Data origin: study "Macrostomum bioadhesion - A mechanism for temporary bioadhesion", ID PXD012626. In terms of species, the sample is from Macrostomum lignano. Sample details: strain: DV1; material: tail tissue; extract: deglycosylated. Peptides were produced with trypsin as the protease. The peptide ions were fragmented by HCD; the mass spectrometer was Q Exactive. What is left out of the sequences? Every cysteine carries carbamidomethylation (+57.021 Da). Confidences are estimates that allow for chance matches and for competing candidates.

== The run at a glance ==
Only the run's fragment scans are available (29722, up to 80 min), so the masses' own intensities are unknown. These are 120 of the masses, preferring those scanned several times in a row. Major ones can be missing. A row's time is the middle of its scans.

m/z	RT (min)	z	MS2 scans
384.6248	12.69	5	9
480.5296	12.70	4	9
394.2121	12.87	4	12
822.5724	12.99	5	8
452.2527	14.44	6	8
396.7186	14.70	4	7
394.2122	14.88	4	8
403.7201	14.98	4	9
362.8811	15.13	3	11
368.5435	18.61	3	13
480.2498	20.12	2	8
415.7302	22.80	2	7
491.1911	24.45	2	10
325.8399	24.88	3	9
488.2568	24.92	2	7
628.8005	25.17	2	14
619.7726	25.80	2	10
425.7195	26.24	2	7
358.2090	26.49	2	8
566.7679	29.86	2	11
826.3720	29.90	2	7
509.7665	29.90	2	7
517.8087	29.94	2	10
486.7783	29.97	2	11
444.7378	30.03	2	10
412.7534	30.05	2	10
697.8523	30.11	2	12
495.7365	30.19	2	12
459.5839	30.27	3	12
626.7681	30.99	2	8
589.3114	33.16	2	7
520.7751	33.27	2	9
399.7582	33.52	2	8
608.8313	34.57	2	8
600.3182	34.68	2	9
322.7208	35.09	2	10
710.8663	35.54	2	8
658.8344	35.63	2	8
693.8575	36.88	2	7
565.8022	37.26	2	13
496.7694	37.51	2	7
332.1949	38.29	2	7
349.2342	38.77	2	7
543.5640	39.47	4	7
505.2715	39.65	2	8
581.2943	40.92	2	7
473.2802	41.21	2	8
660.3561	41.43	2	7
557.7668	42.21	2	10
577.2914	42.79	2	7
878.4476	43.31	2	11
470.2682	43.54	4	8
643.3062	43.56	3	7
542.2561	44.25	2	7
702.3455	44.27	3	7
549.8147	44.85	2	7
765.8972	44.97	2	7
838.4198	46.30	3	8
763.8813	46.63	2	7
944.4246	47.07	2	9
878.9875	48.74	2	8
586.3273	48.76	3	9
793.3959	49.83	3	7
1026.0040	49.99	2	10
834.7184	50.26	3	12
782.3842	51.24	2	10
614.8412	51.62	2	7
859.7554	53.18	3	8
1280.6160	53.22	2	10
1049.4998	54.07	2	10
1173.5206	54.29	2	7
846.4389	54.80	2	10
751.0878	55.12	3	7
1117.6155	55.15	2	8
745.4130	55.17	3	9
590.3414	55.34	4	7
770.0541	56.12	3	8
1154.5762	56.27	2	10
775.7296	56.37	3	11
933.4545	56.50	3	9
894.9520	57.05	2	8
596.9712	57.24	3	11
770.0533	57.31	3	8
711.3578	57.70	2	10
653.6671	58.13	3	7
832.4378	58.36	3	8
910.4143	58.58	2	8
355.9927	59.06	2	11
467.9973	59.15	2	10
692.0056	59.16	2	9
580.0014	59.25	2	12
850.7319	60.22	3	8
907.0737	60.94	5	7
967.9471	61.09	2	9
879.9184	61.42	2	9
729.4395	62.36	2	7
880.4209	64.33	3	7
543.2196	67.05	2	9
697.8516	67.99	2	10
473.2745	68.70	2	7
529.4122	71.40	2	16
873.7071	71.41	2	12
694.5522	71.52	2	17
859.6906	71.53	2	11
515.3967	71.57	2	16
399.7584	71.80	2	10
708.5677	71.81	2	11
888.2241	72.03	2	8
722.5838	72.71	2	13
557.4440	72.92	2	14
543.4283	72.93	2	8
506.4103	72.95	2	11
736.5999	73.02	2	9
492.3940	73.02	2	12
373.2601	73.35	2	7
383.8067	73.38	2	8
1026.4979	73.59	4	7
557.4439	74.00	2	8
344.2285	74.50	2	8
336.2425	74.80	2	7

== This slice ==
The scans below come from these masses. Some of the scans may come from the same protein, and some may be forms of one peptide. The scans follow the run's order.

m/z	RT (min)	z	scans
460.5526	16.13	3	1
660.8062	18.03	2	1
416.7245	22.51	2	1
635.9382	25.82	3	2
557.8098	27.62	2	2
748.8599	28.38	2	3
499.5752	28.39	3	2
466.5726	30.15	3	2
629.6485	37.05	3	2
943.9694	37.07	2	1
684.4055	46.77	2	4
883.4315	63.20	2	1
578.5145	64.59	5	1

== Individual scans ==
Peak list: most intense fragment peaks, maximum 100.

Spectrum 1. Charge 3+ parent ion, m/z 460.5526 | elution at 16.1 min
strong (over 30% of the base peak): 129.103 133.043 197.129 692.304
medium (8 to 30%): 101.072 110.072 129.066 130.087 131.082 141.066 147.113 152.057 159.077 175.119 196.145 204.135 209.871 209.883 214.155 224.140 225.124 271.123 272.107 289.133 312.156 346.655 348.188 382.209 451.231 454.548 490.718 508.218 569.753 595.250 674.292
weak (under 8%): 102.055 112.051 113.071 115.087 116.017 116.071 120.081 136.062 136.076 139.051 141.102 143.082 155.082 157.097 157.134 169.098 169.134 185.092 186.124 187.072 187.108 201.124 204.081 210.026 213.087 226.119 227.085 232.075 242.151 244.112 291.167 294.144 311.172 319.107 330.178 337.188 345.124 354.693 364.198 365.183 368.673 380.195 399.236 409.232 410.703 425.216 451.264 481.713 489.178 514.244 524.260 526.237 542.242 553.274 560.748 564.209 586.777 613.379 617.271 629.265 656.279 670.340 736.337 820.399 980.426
Proposed sequence: QLSACKPSCGSGK
Est. probability: 99%
Runners-up: none
Fragment assignments:
129.103: y1-H2O
692.304: y7
133.043: imm(C(cam))
214.155: a2
490.718: y9^2
569.753: y11^2
346.655: y7^2
595.250: y6
204.135: y2
224.140: b2-H2O
508.218: y5
130.087: y1-NH3
147.113: y1
454.548: precursor-H2O^3
348.188: y4
101.072: a1
674.292: y7-H2O
312.156: b3-NH3
382.209: b4-H2O
225.124: b2-NH3
820.399: y8
319.107: int. SAC
526.237: y10^2
311.172: b3-H2O
542.242: b5-H2O
410.703: y8^2
186.124: y2-H2O
670.340: b6-H2O
291.167: y3
980.426: y9
617.271: b12^2
242.151: b2
489.178: int. PSCGS
560.748: y11-H2O^2
345.124: int. PSC
187.108: y2-NH3
481.713: y9-H2O^2
330.178: y4-H2O

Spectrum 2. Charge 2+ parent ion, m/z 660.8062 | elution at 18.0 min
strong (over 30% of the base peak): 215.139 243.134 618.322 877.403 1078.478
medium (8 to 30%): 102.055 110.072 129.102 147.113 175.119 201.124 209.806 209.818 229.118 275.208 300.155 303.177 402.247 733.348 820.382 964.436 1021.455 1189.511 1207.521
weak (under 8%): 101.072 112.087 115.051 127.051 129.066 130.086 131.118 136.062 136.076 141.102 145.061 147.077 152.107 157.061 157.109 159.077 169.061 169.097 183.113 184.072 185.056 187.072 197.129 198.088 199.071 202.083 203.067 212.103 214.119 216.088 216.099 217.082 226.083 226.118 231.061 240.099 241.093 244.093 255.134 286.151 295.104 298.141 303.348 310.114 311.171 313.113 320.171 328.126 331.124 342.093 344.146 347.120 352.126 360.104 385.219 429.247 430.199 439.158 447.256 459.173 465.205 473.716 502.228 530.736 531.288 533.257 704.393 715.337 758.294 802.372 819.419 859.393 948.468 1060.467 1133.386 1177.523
Proposed sequence: LEGGSGSDSEVQR
Est. probability: 99%
Runners-up: none
Fragment assignments:
1078.478: y11
215.139: a2
243.134: b2
877.403: y8
618.322: y5
175.119: y1
733.348: y6
964.436: y9
820.382: y7
1021.455: y10
303.177: y2
102.055: imm(E)
402.247: y3
1207.521: y12
300.155: b3
1189.511: y12-H2O
1060.467: y11-H2O
531.288: y4
202.083: int. GGS
145.061: int. GS
244.093: int. EGG
169.061: int. EG-H2O
101.072: imm(Q)
473.716: y9-H2O^2
187.072: int. EG
286.151: y2-NH3
203.067: int. SD
199.071: int. SE-H2O
331.124: int. EGGS
802.372: y7-H2O
502.228: y10-H2O^2
185.056: int. SD-H2O
115.051: int. GG
430.199: y8-H2O^2
217.082: int. SE
385.219: y3-NH3
159.077: int. EG-CO
347.120: int. SGSD
112.087: imm(R-NH3)
226.083: int. EGG-H2O
859.393: y8-H2O
157.109: y1-H2O
127.051: int. GS-H2O
715.337: y6-H2O
530.736: y11-H2O^2
184.072: int. GGS-H2O
Further peaks fit a co-eluting peptide: VEDDLDDNDEDEKGDKK, 3+, precursor 660.29. Ions: y1 147.113, b2 229.118, y2 275.208, b3 344.146, y4 447.256, b4 459.173, y6 704.393, y7 819.419, y8 948.468

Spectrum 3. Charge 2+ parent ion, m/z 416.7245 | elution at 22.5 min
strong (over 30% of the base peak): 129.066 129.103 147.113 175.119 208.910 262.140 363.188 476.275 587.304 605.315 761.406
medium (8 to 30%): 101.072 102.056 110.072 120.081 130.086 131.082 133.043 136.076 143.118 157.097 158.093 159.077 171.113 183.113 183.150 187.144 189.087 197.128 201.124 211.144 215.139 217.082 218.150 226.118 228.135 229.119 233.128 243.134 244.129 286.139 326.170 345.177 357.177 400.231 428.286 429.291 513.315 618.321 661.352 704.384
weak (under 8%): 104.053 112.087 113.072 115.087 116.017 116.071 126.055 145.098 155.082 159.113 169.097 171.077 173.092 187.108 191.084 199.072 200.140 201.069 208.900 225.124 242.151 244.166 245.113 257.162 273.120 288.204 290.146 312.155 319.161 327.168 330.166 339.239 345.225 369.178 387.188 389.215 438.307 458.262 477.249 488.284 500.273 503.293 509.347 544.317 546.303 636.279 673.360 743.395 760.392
Proposed sequence: AGVEITDK
Est. probability: 99%
Runners-up: none
Fragment assignments:
605.315: y5
363.188: y3
129.103: y1-H2O
476.275: y4
761.406: y7
147.113: y1
262.140: y2
129.066: b2
587.304: y5-H2O
229.119: int. VE
704.384: y6
215.139: int. IT
130.086: y1-NH3
101.072: a2
157.097: int. GV
201.124: int. VE-CO
228.135: b3
286.139: int. GVE
102.056: imm(E)
197.128: int. IT-H2O
345.177: y3-H2O
217.082: int. TD
244.129: y2-H2O
189.087: int. TD-CO
243.134: int. EI
187.144: int. IT-CO
357.177: b4
225.124: int. EI-H2O
458.262: y4-H2O
200.140: a3
312.155: int. ITD-H2O
743.395: y7-H2O
330.166: int. ITD
245.113: y2-NH3
199.072: int. TD-H2O

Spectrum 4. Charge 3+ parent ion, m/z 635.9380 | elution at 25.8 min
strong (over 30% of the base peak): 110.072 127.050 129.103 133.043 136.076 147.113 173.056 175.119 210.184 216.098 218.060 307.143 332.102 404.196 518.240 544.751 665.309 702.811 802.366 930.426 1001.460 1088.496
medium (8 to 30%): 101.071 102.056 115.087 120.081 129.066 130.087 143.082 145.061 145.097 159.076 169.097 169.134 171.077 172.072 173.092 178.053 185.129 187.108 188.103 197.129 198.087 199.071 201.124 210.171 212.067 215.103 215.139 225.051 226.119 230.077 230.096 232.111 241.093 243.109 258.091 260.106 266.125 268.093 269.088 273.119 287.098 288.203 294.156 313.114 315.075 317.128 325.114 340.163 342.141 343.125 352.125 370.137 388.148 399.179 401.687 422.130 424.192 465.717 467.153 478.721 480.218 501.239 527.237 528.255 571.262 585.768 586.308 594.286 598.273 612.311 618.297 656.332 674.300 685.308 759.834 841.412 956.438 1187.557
Proposed sequence: GDNTNGCVSAGAHFNPCK
Est. probability: 99%
Runners-up: none
Fragment assignments:
404.196: y3
129.103: y1-H2O
1088.496: y10
110.072: imm(H)
544.751: y10^2
930.426: y8
218.060: int. GC
147.113: y1
173.056: b2
518.240: y4
216.098: int. NT
665.309: y5
1001.460: y9
133.043: imm(C(cam))
332.102: int. NGC
802.366: y6
702.811: y13^2
307.143: y2
594.286: y11^2
130.087: y1-NH3
172.072: int. NG
145.061: a2
258.091: int. PC
401.687: y6^2
187.108: int. VS
101.071: int. AG-CO
1187.557: y11
370.137: b4-H2O
232.111: int. CV-CO
269.088: b3-H2O
188.103: int. NT-CO
501.239: y9^2
198.087: int. NT-H2O
465.717: y8^2
230.077: int. DN
287.098: b3
388.148: b4
169.097: int. VS-H2O
120.081: imm(F)
273.119: int. TNG
230.096: int. PC-CO
759.834: y14^2
266.125: int. GAH
317.128: int. GCV
399.179: int. HFN
159.076: int. SA
674.300: y12^2
129.066: int. AG
585.768: y11-NH3^2
260.106: int. CV

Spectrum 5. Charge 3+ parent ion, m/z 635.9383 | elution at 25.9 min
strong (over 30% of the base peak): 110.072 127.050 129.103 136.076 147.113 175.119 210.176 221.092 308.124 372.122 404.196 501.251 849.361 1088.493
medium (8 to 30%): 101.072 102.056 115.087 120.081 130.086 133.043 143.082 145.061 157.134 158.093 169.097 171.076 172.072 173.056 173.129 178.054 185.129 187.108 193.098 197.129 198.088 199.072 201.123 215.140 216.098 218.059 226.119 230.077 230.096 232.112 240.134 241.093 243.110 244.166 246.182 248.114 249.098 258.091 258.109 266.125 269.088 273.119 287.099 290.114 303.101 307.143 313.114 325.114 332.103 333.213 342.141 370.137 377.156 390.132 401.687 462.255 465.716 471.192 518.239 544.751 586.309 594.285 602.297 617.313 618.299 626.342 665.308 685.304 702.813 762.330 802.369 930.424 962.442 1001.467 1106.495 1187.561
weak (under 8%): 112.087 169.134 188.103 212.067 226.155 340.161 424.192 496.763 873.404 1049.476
The same precursor as scan 4 and at about the same time. Shared peaks include scan 4's y8, y8^2, y9, y10, y10^2, y11, y11^2 and y13^2.
Proposed sequence: GDNTNGCVSAGAHFNPCK
Est. probability: 99%
Runners-up: none
Fragment assignments:
129.103: y1-H2O
110.072: imm(H)
404.196: y3
147.113: y1
1088.493: y10
544.751: y10^2
930.424: y8
216.098: int. SAG
290.114: y2-NH3
133.043: imm(C(cam))
173.056: b2
120.081: imm(F)
518.239: y4
130.086: y1-NH3
665.308: y5
802.369: y6
145.061: a2
307.143: y2
1001.467: y9
401.687: y6^2
266.125: int. GAH
332.103: int. NGC
198.088: int. SAG-H2O
465.716: y8^2
702.813: y13^2
1187.561: y11
594.285: y11^2
269.088: b3-H2O
287.099: b3
370.137: b4-H2O
273.119: int. TNG
873.404: y7

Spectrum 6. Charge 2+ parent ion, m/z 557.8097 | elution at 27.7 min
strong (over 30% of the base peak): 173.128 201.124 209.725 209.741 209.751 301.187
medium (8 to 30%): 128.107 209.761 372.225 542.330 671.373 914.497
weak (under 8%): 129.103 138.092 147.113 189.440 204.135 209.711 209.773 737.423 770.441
Proposed sequence: VTGSVEGLAPGK
Est. probability: 99%
Runners-up: none
Fragment assignments:
301.187: y3
173.128: a2
201.124: b2
372.225: y4
671.373: y7
914.497: y10
542.330: y6
129.103: y1-H2O
147.113: y1
204.135: y2
770.441: y8

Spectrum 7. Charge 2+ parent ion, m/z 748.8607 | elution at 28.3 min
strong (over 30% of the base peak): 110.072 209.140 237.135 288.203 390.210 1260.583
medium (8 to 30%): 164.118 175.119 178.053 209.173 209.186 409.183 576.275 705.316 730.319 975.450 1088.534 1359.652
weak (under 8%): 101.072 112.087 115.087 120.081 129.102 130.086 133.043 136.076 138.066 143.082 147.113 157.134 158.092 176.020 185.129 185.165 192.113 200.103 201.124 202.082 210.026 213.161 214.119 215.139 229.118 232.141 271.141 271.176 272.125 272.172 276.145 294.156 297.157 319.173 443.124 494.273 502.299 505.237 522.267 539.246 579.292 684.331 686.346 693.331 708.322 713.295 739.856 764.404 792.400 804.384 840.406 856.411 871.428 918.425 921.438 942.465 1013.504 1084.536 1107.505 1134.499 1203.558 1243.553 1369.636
Proposed sequence: HVGDLGNVEADASGR
Est. probability: 99%
Runners-up: none
Fragment assignments:
209.140: a2
110.072: imm(H)
1260.583: y13
237.135: b2
390.210: y4
975.450: y10
1088.534: y11
1359.652: y14
175.119: y1
409.183: b4
705.316: y7
576.275: y6
276.145: b3-H2O
522.267: b5
918.425: y9
739.856: precursor-H2O^2
1203.558: y12
494.273: a5
1107.505: b11
804.384: y8
294.156: b3
792.400: b8
158.092: y1-NH3
693.331: b7
272.125: int. VGD
271.141: int. GNV
319.173: y3
505.237: y5
921.438: b9
214.119: int. NV
1243.553: y13-NH3
112.087: imm(R-NH3)
229.118: int. DL
232.141: y2
764.404: a8
201.124: int. DL-CO
579.292: b6

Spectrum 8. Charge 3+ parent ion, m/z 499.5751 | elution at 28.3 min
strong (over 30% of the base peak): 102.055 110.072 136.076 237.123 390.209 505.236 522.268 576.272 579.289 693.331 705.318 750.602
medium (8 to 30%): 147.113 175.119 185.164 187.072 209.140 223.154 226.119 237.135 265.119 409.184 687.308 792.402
The same neutral mass as scan 7, in a different charge state and at about the same time. Shared peaks include that scan's b6, b7, b8, y1, y4, y5, y6 and y7.
Proposed sequence: HVGDLGNVEADASGR
Est. probability: 99%
Runners-up: none
Fragment assignments:
693.331: b7
576.272: y6
390.209: y4
705.318: y7
505.236: y5
110.072: imm(H)
579.289: b6
102.055: imm(E)
522.268: b5
237.135: b2
409.184: b4
209.140: a2
175.119: y1
687.308: y7-H2O
187.072: int. AD
792.402: b8

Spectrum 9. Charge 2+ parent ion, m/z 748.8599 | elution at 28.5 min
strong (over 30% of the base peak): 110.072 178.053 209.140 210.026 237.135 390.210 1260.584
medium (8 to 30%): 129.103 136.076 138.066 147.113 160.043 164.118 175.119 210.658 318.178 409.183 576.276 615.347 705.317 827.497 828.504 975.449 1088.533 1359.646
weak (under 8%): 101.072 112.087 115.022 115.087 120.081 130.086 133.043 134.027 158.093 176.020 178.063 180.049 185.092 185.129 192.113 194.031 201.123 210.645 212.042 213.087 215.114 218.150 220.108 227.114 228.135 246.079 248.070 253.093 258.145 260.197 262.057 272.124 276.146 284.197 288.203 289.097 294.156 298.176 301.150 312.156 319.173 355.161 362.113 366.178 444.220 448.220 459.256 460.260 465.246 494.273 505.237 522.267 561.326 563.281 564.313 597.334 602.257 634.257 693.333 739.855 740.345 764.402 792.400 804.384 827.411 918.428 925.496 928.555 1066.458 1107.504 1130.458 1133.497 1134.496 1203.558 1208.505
Same precursor as scan 7 and at about the same time. Shared peaks include scan 7's y7, y8, y9, y10, y11, y12, y13 and y14.
Proposed sequence: HVGDLGNVEADASGR
Est. probability: 99%
Runners-up: none
Fragment assignments:
209.140: a2
110.072: imm(H)
1260.584: y13
237.135: b2
390.210: y4
1088.533: y11
175.119: y1
409.183: b4
975.449: y10
1359.646: y14
705.317: y7
576.276: y6
276.146: b3-H2O
522.267: b5
1203.558: y12
804.384: y8
494.273: a5
158.093: y1-NH3
1107.504: b11
792.400: b8
505.237: y5
693.333: b7
918.428: y9
215.114: y2-NH3
112.087: imm(R-NH3)
272.124: int. VGD
764.402: a8
294.156: b3
740.345: precursor-NH3^2
739.855: precursor-H2O^2
319.173: y3

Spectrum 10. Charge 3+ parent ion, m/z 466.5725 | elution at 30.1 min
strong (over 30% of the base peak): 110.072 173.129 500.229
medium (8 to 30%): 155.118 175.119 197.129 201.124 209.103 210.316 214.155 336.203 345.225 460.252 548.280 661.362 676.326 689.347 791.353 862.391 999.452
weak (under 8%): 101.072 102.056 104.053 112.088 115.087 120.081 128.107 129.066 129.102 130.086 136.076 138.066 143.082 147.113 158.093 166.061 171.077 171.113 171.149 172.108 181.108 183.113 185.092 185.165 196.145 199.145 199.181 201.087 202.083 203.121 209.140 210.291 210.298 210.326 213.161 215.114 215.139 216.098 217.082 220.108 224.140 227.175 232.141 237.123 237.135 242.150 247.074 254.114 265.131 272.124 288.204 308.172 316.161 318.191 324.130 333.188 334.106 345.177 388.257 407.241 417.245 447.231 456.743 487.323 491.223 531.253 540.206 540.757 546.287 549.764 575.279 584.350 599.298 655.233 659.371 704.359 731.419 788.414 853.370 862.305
Proposed sequence: SLVVHADTDDLGR
Est. probability: 99%
Runners-up: none
Fragment assignments:
173.129: a2
110.072: imm(H)
500.229: y9^2
862.391: y8
345.225: y3
201.124: b2
791.353: y7
676.326: y6
209.103: int. HA
336.203: int. VVH
460.252: y4
175.119: y1
999.452: y9
171.149: int. VV-CO
237.135: int. VH
232.141: y2
158.093: y1-NH3
181.108: int. HA-CO
185.165: int. LV-CO
491.223: y9-H2O^2
599.298: y11^2
549.764: y10^2
575.279: y5
209.140: int. VH-CO
215.114: y2-NH3
183.113: b2-H2O
324.130: int. HAD
407.241: int. VVHA
213.161: int. LV
308.172: int. VHA
217.082: int. DT
171.113: int. LG
112.088: imm(R-NH3)
199.145: int. VV
540.757: y10-H2O^2

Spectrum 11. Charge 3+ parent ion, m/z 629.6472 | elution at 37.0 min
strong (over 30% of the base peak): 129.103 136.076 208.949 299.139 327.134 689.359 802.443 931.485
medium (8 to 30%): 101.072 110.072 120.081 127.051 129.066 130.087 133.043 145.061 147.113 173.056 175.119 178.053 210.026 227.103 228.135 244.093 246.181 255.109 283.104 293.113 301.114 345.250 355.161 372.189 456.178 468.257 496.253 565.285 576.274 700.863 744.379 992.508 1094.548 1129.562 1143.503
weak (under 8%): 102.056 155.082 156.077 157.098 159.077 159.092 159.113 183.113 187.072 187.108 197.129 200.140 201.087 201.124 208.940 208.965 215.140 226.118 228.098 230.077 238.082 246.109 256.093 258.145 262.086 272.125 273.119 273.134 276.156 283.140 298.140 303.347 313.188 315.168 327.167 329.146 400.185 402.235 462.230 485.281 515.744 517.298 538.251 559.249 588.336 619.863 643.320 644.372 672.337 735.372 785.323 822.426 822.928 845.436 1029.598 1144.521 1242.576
Proposed sequence: GDAGVSGTLHFEQAGDVVK
Est. probability: 99%
Runners-up: none
Fragment assignments:
129.103: y1-H2O
147.113: y1
744.379: y14^2
110.072: imm(H)
173.056: b2
244.093: b3
992.508: y9
283.104: b4-H2O
130.087: y1-NH3
301.114: b4
120.081: imm(F)
246.181: y2
1129.562: y10
372.189: a5
101.072: imm(Q)
565.285: y10^2
145.061: a2
700.863: y13^2
228.135: int. AGV
345.250: y3
246.109: int. SGT
845.436: y8
228.098: int. SGT-H2O
273.119: a4
400.185: b5
102.056: imm(E)
822.928: y16^2 13C
588.336: y6
517.298: y5
822.426: y16^2
329.146: int. EQA
315.168: int. AGVS
735.372: y14-H2O^2
272.125: int. GDV

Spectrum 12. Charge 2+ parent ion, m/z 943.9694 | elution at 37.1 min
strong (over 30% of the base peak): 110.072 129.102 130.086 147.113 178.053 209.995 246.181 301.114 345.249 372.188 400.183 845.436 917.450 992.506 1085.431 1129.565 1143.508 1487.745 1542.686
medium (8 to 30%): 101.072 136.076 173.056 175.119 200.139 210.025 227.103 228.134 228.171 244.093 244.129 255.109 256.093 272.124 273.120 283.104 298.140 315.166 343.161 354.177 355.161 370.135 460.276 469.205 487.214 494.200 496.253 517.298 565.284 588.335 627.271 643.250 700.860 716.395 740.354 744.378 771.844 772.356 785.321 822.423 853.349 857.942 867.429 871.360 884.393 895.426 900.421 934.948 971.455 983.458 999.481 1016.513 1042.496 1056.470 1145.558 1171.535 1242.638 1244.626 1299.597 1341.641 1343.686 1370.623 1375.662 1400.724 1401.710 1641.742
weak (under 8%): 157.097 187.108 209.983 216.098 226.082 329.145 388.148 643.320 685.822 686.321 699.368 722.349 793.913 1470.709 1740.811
Same neutral mass as scan 11, in a different charge state and at about the same time. Recurring here: scan 11's y6, y8, y9, y10, y10^2, y13^2, y14^2 and y16^2.
Proposed sequence: GDAGVSGTLHFEQAGDVVK
Est. probability: 99%
Runners-up: none
Fragment assignments:
147.113: y1
301.114: b4
246.181: y2
129.102: y1-H2O
372.188: a5
1129.565: y10
992.506: y9
130.086: y1-NH3
400.183: b5
1487.745: y14
110.072: imm(H)
845.436: y8
1542.686: b16
345.249: y3
895.426: b10
744.378: y14^2
588.335: y6
244.093: b3
857.942: y17^2
517.298: y5
1400.724: y13
1242.638: y11
283.104: b4-H2O
1042.496: b11
716.395: y7
1370.623: b14
315.166: int. AGVS
273.120: a4
1641.742: b17
272.124: int. GDV
740.354: b9-H2O
1299.597: b13
822.423: y16^2
228.171: y2-H2O
1171.535: b12
487.214: b6
700.860: y13^2
565.284: y10^2
627.271: b8-H2O
1343.686: y12
228.134: int. AGV
343.161: int. DAGV
173.056: b2
771.844: b16^2
867.429: a10
460.276: y4
244.129: int. GVS
469.205: b6-H2O
101.072: imm(Q)
226.082: b3-H2O
1740.811: b18
686.321: b14^2 13C
793.913: y15^2
329.145: int. EQA
699.368: y7-NH3
685.822: b14^2
157.097: int. GV
216.098: a3
187.108: int. VS
1470.709: y14-NH3

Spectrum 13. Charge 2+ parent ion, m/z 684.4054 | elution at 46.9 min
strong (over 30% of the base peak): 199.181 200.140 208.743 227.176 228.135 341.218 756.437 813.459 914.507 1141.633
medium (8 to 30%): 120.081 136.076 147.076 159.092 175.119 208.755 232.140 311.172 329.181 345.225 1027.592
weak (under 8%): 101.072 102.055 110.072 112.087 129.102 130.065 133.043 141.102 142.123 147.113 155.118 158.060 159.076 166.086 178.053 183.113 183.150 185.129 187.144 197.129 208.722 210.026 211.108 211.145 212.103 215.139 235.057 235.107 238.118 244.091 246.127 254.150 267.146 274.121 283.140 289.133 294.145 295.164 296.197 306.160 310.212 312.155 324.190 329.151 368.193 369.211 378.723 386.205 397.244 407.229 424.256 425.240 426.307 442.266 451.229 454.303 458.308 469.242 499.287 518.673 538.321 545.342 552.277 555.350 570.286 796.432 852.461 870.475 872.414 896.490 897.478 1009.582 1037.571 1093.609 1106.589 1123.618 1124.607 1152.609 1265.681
Proposed sequence: LINLTGPNSIIGR
Est. probability: 99%
Runners-up: none
Fragment assignments:
914.507: y9
813.459: y8
199.181: a2
341.218: b3
1141.633: y11
227.176: b2
228.135: int. IN
756.437: y7
200.140: int. IN-CO
1027.592: y10
232.140: y2
175.119: y1
345.225: y3
311.172: int. NLT-H2O
329.181: int. NLT
215.139: int. LT
407.229: y8^2
426.307: a4
1124.607: y11-NH3
454.303: b4
458.308: y4
212.103: int. PN
545.342: y5
187.144: int. LT-CO
796.432: y8-NH3
1123.618: y11-H2O
197.129: int. LT-H2O
555.350: b5
112.087: imm(R-NH3)
369.211: int. LTGP
538.321: b5-NH3
442.266: int. INLT
159.076: int. TG
897.478: y9-NH3
386.205: int. NLTG
378.723: y7^2
896.490: y9-H2O
1009.582: y10-H2O
324.190: b3-NH3

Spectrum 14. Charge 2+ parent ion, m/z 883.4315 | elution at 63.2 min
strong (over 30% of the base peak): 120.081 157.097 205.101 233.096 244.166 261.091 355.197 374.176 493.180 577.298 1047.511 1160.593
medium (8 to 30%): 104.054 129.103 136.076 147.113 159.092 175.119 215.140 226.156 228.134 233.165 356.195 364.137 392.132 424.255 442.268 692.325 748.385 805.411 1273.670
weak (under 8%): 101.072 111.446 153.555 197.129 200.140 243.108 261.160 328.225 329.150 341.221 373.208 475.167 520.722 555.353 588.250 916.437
Proposed sequence: TMMELLNQLDGFEPK
Est. probability: 99%
Runners-up: none
Fragment assignments:
244.166: y2
205.101: a2
233.096: b2
261.091: int. ME
1047.511: y9
577.298: y5
355.197: y3-H2O
1160.593: y10
120.081: imm(F)
374.176: int. MEL
493.180: b4
364.137: b3
104.054: imm(M)
129.103: y1-H2O
692.325: y6
147.113: y1
392.132: int. MME
805.411: y7
1273.670: y11
226.156: y2-H2O
228.134: int. LN
356.195: int. LNQ
373.208: y3
916.437: y8-NH3
101.072: imm(Q)
243.108: int. NQ
475.167: b4-H2O
588.250: b5-H2O
200.140: int. LN-CO
341.221: int. LLN

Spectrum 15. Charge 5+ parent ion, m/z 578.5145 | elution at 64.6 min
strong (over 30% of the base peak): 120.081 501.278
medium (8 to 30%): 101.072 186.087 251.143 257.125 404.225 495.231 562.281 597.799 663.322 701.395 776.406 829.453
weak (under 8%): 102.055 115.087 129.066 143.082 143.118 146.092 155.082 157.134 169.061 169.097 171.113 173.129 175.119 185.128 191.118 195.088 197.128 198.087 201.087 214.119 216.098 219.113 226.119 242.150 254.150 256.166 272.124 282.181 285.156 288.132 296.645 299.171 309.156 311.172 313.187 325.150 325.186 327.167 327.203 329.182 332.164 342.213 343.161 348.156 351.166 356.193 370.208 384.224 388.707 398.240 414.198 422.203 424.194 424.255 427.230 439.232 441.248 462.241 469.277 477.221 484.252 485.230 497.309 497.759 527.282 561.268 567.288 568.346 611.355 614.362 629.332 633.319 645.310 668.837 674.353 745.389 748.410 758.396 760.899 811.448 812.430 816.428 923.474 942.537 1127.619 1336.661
Proposed sequence: unidentified

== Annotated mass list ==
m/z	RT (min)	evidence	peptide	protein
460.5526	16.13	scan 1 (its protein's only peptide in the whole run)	QLSACKPSCGSGK	Oxytocin (A0A1I8HIC0) (rests on one peptide)
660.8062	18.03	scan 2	LEGGSGSDSEVQR	26S proteasome regulatory subunit 8 (A0A267EKD9)
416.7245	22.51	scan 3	AGVEITDK	superoxide dismutase (A0A267G7C7)
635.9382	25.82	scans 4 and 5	GDNTNGCVSAGAHFNPCK	superoxide dismutase (A0A267G7C7)
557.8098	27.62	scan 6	VTGSVEGLAPGK	superoxide dismutase (A0A267G7C7)
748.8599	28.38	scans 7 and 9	HVGDLGNVEADASGR	superoxide dismutase (A0A267G7C7)
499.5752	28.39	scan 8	HVGDLGNVEADASGR	superoxide dismutase (A0A267G7C7)
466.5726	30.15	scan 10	SLVVHADTDDLGR	superoxide dismutase (A0A267G7C7)
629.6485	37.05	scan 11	GDAGVSGTLHFEQAGDVVK	superoxide dismutase (A0A267G7C7)
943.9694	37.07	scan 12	GDAGVSGTLHFEQAGDVVK	superoxide dismutase (A0A267G7C7)
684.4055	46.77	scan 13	LINLTGPNSIIGR	superoxide dismutase (A0A267G7C7)
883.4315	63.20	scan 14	TMMELLNQLDGFEPK	26S proteasome regulatory subunit 8 (A0A267EKD9)
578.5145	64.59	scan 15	unknown	-

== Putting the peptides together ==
- Scans 2 and 14: 2 peptides of 26S proteasome regulatory subunit 8 (BOX15_Mlig029540g1, A0A267EKD9). These scans cover residues 287-314 of its 434 residues.
- Scans 3, 4, 5, 6, 7, 8, 9, 10, 11, 12 and 13: 7 peptides of superoxide dismutase (BOX15_Mlig025319g3, A0A267G7C7). These scans cover residues 19-49, 58-75 and 87-135 of its 161 residues.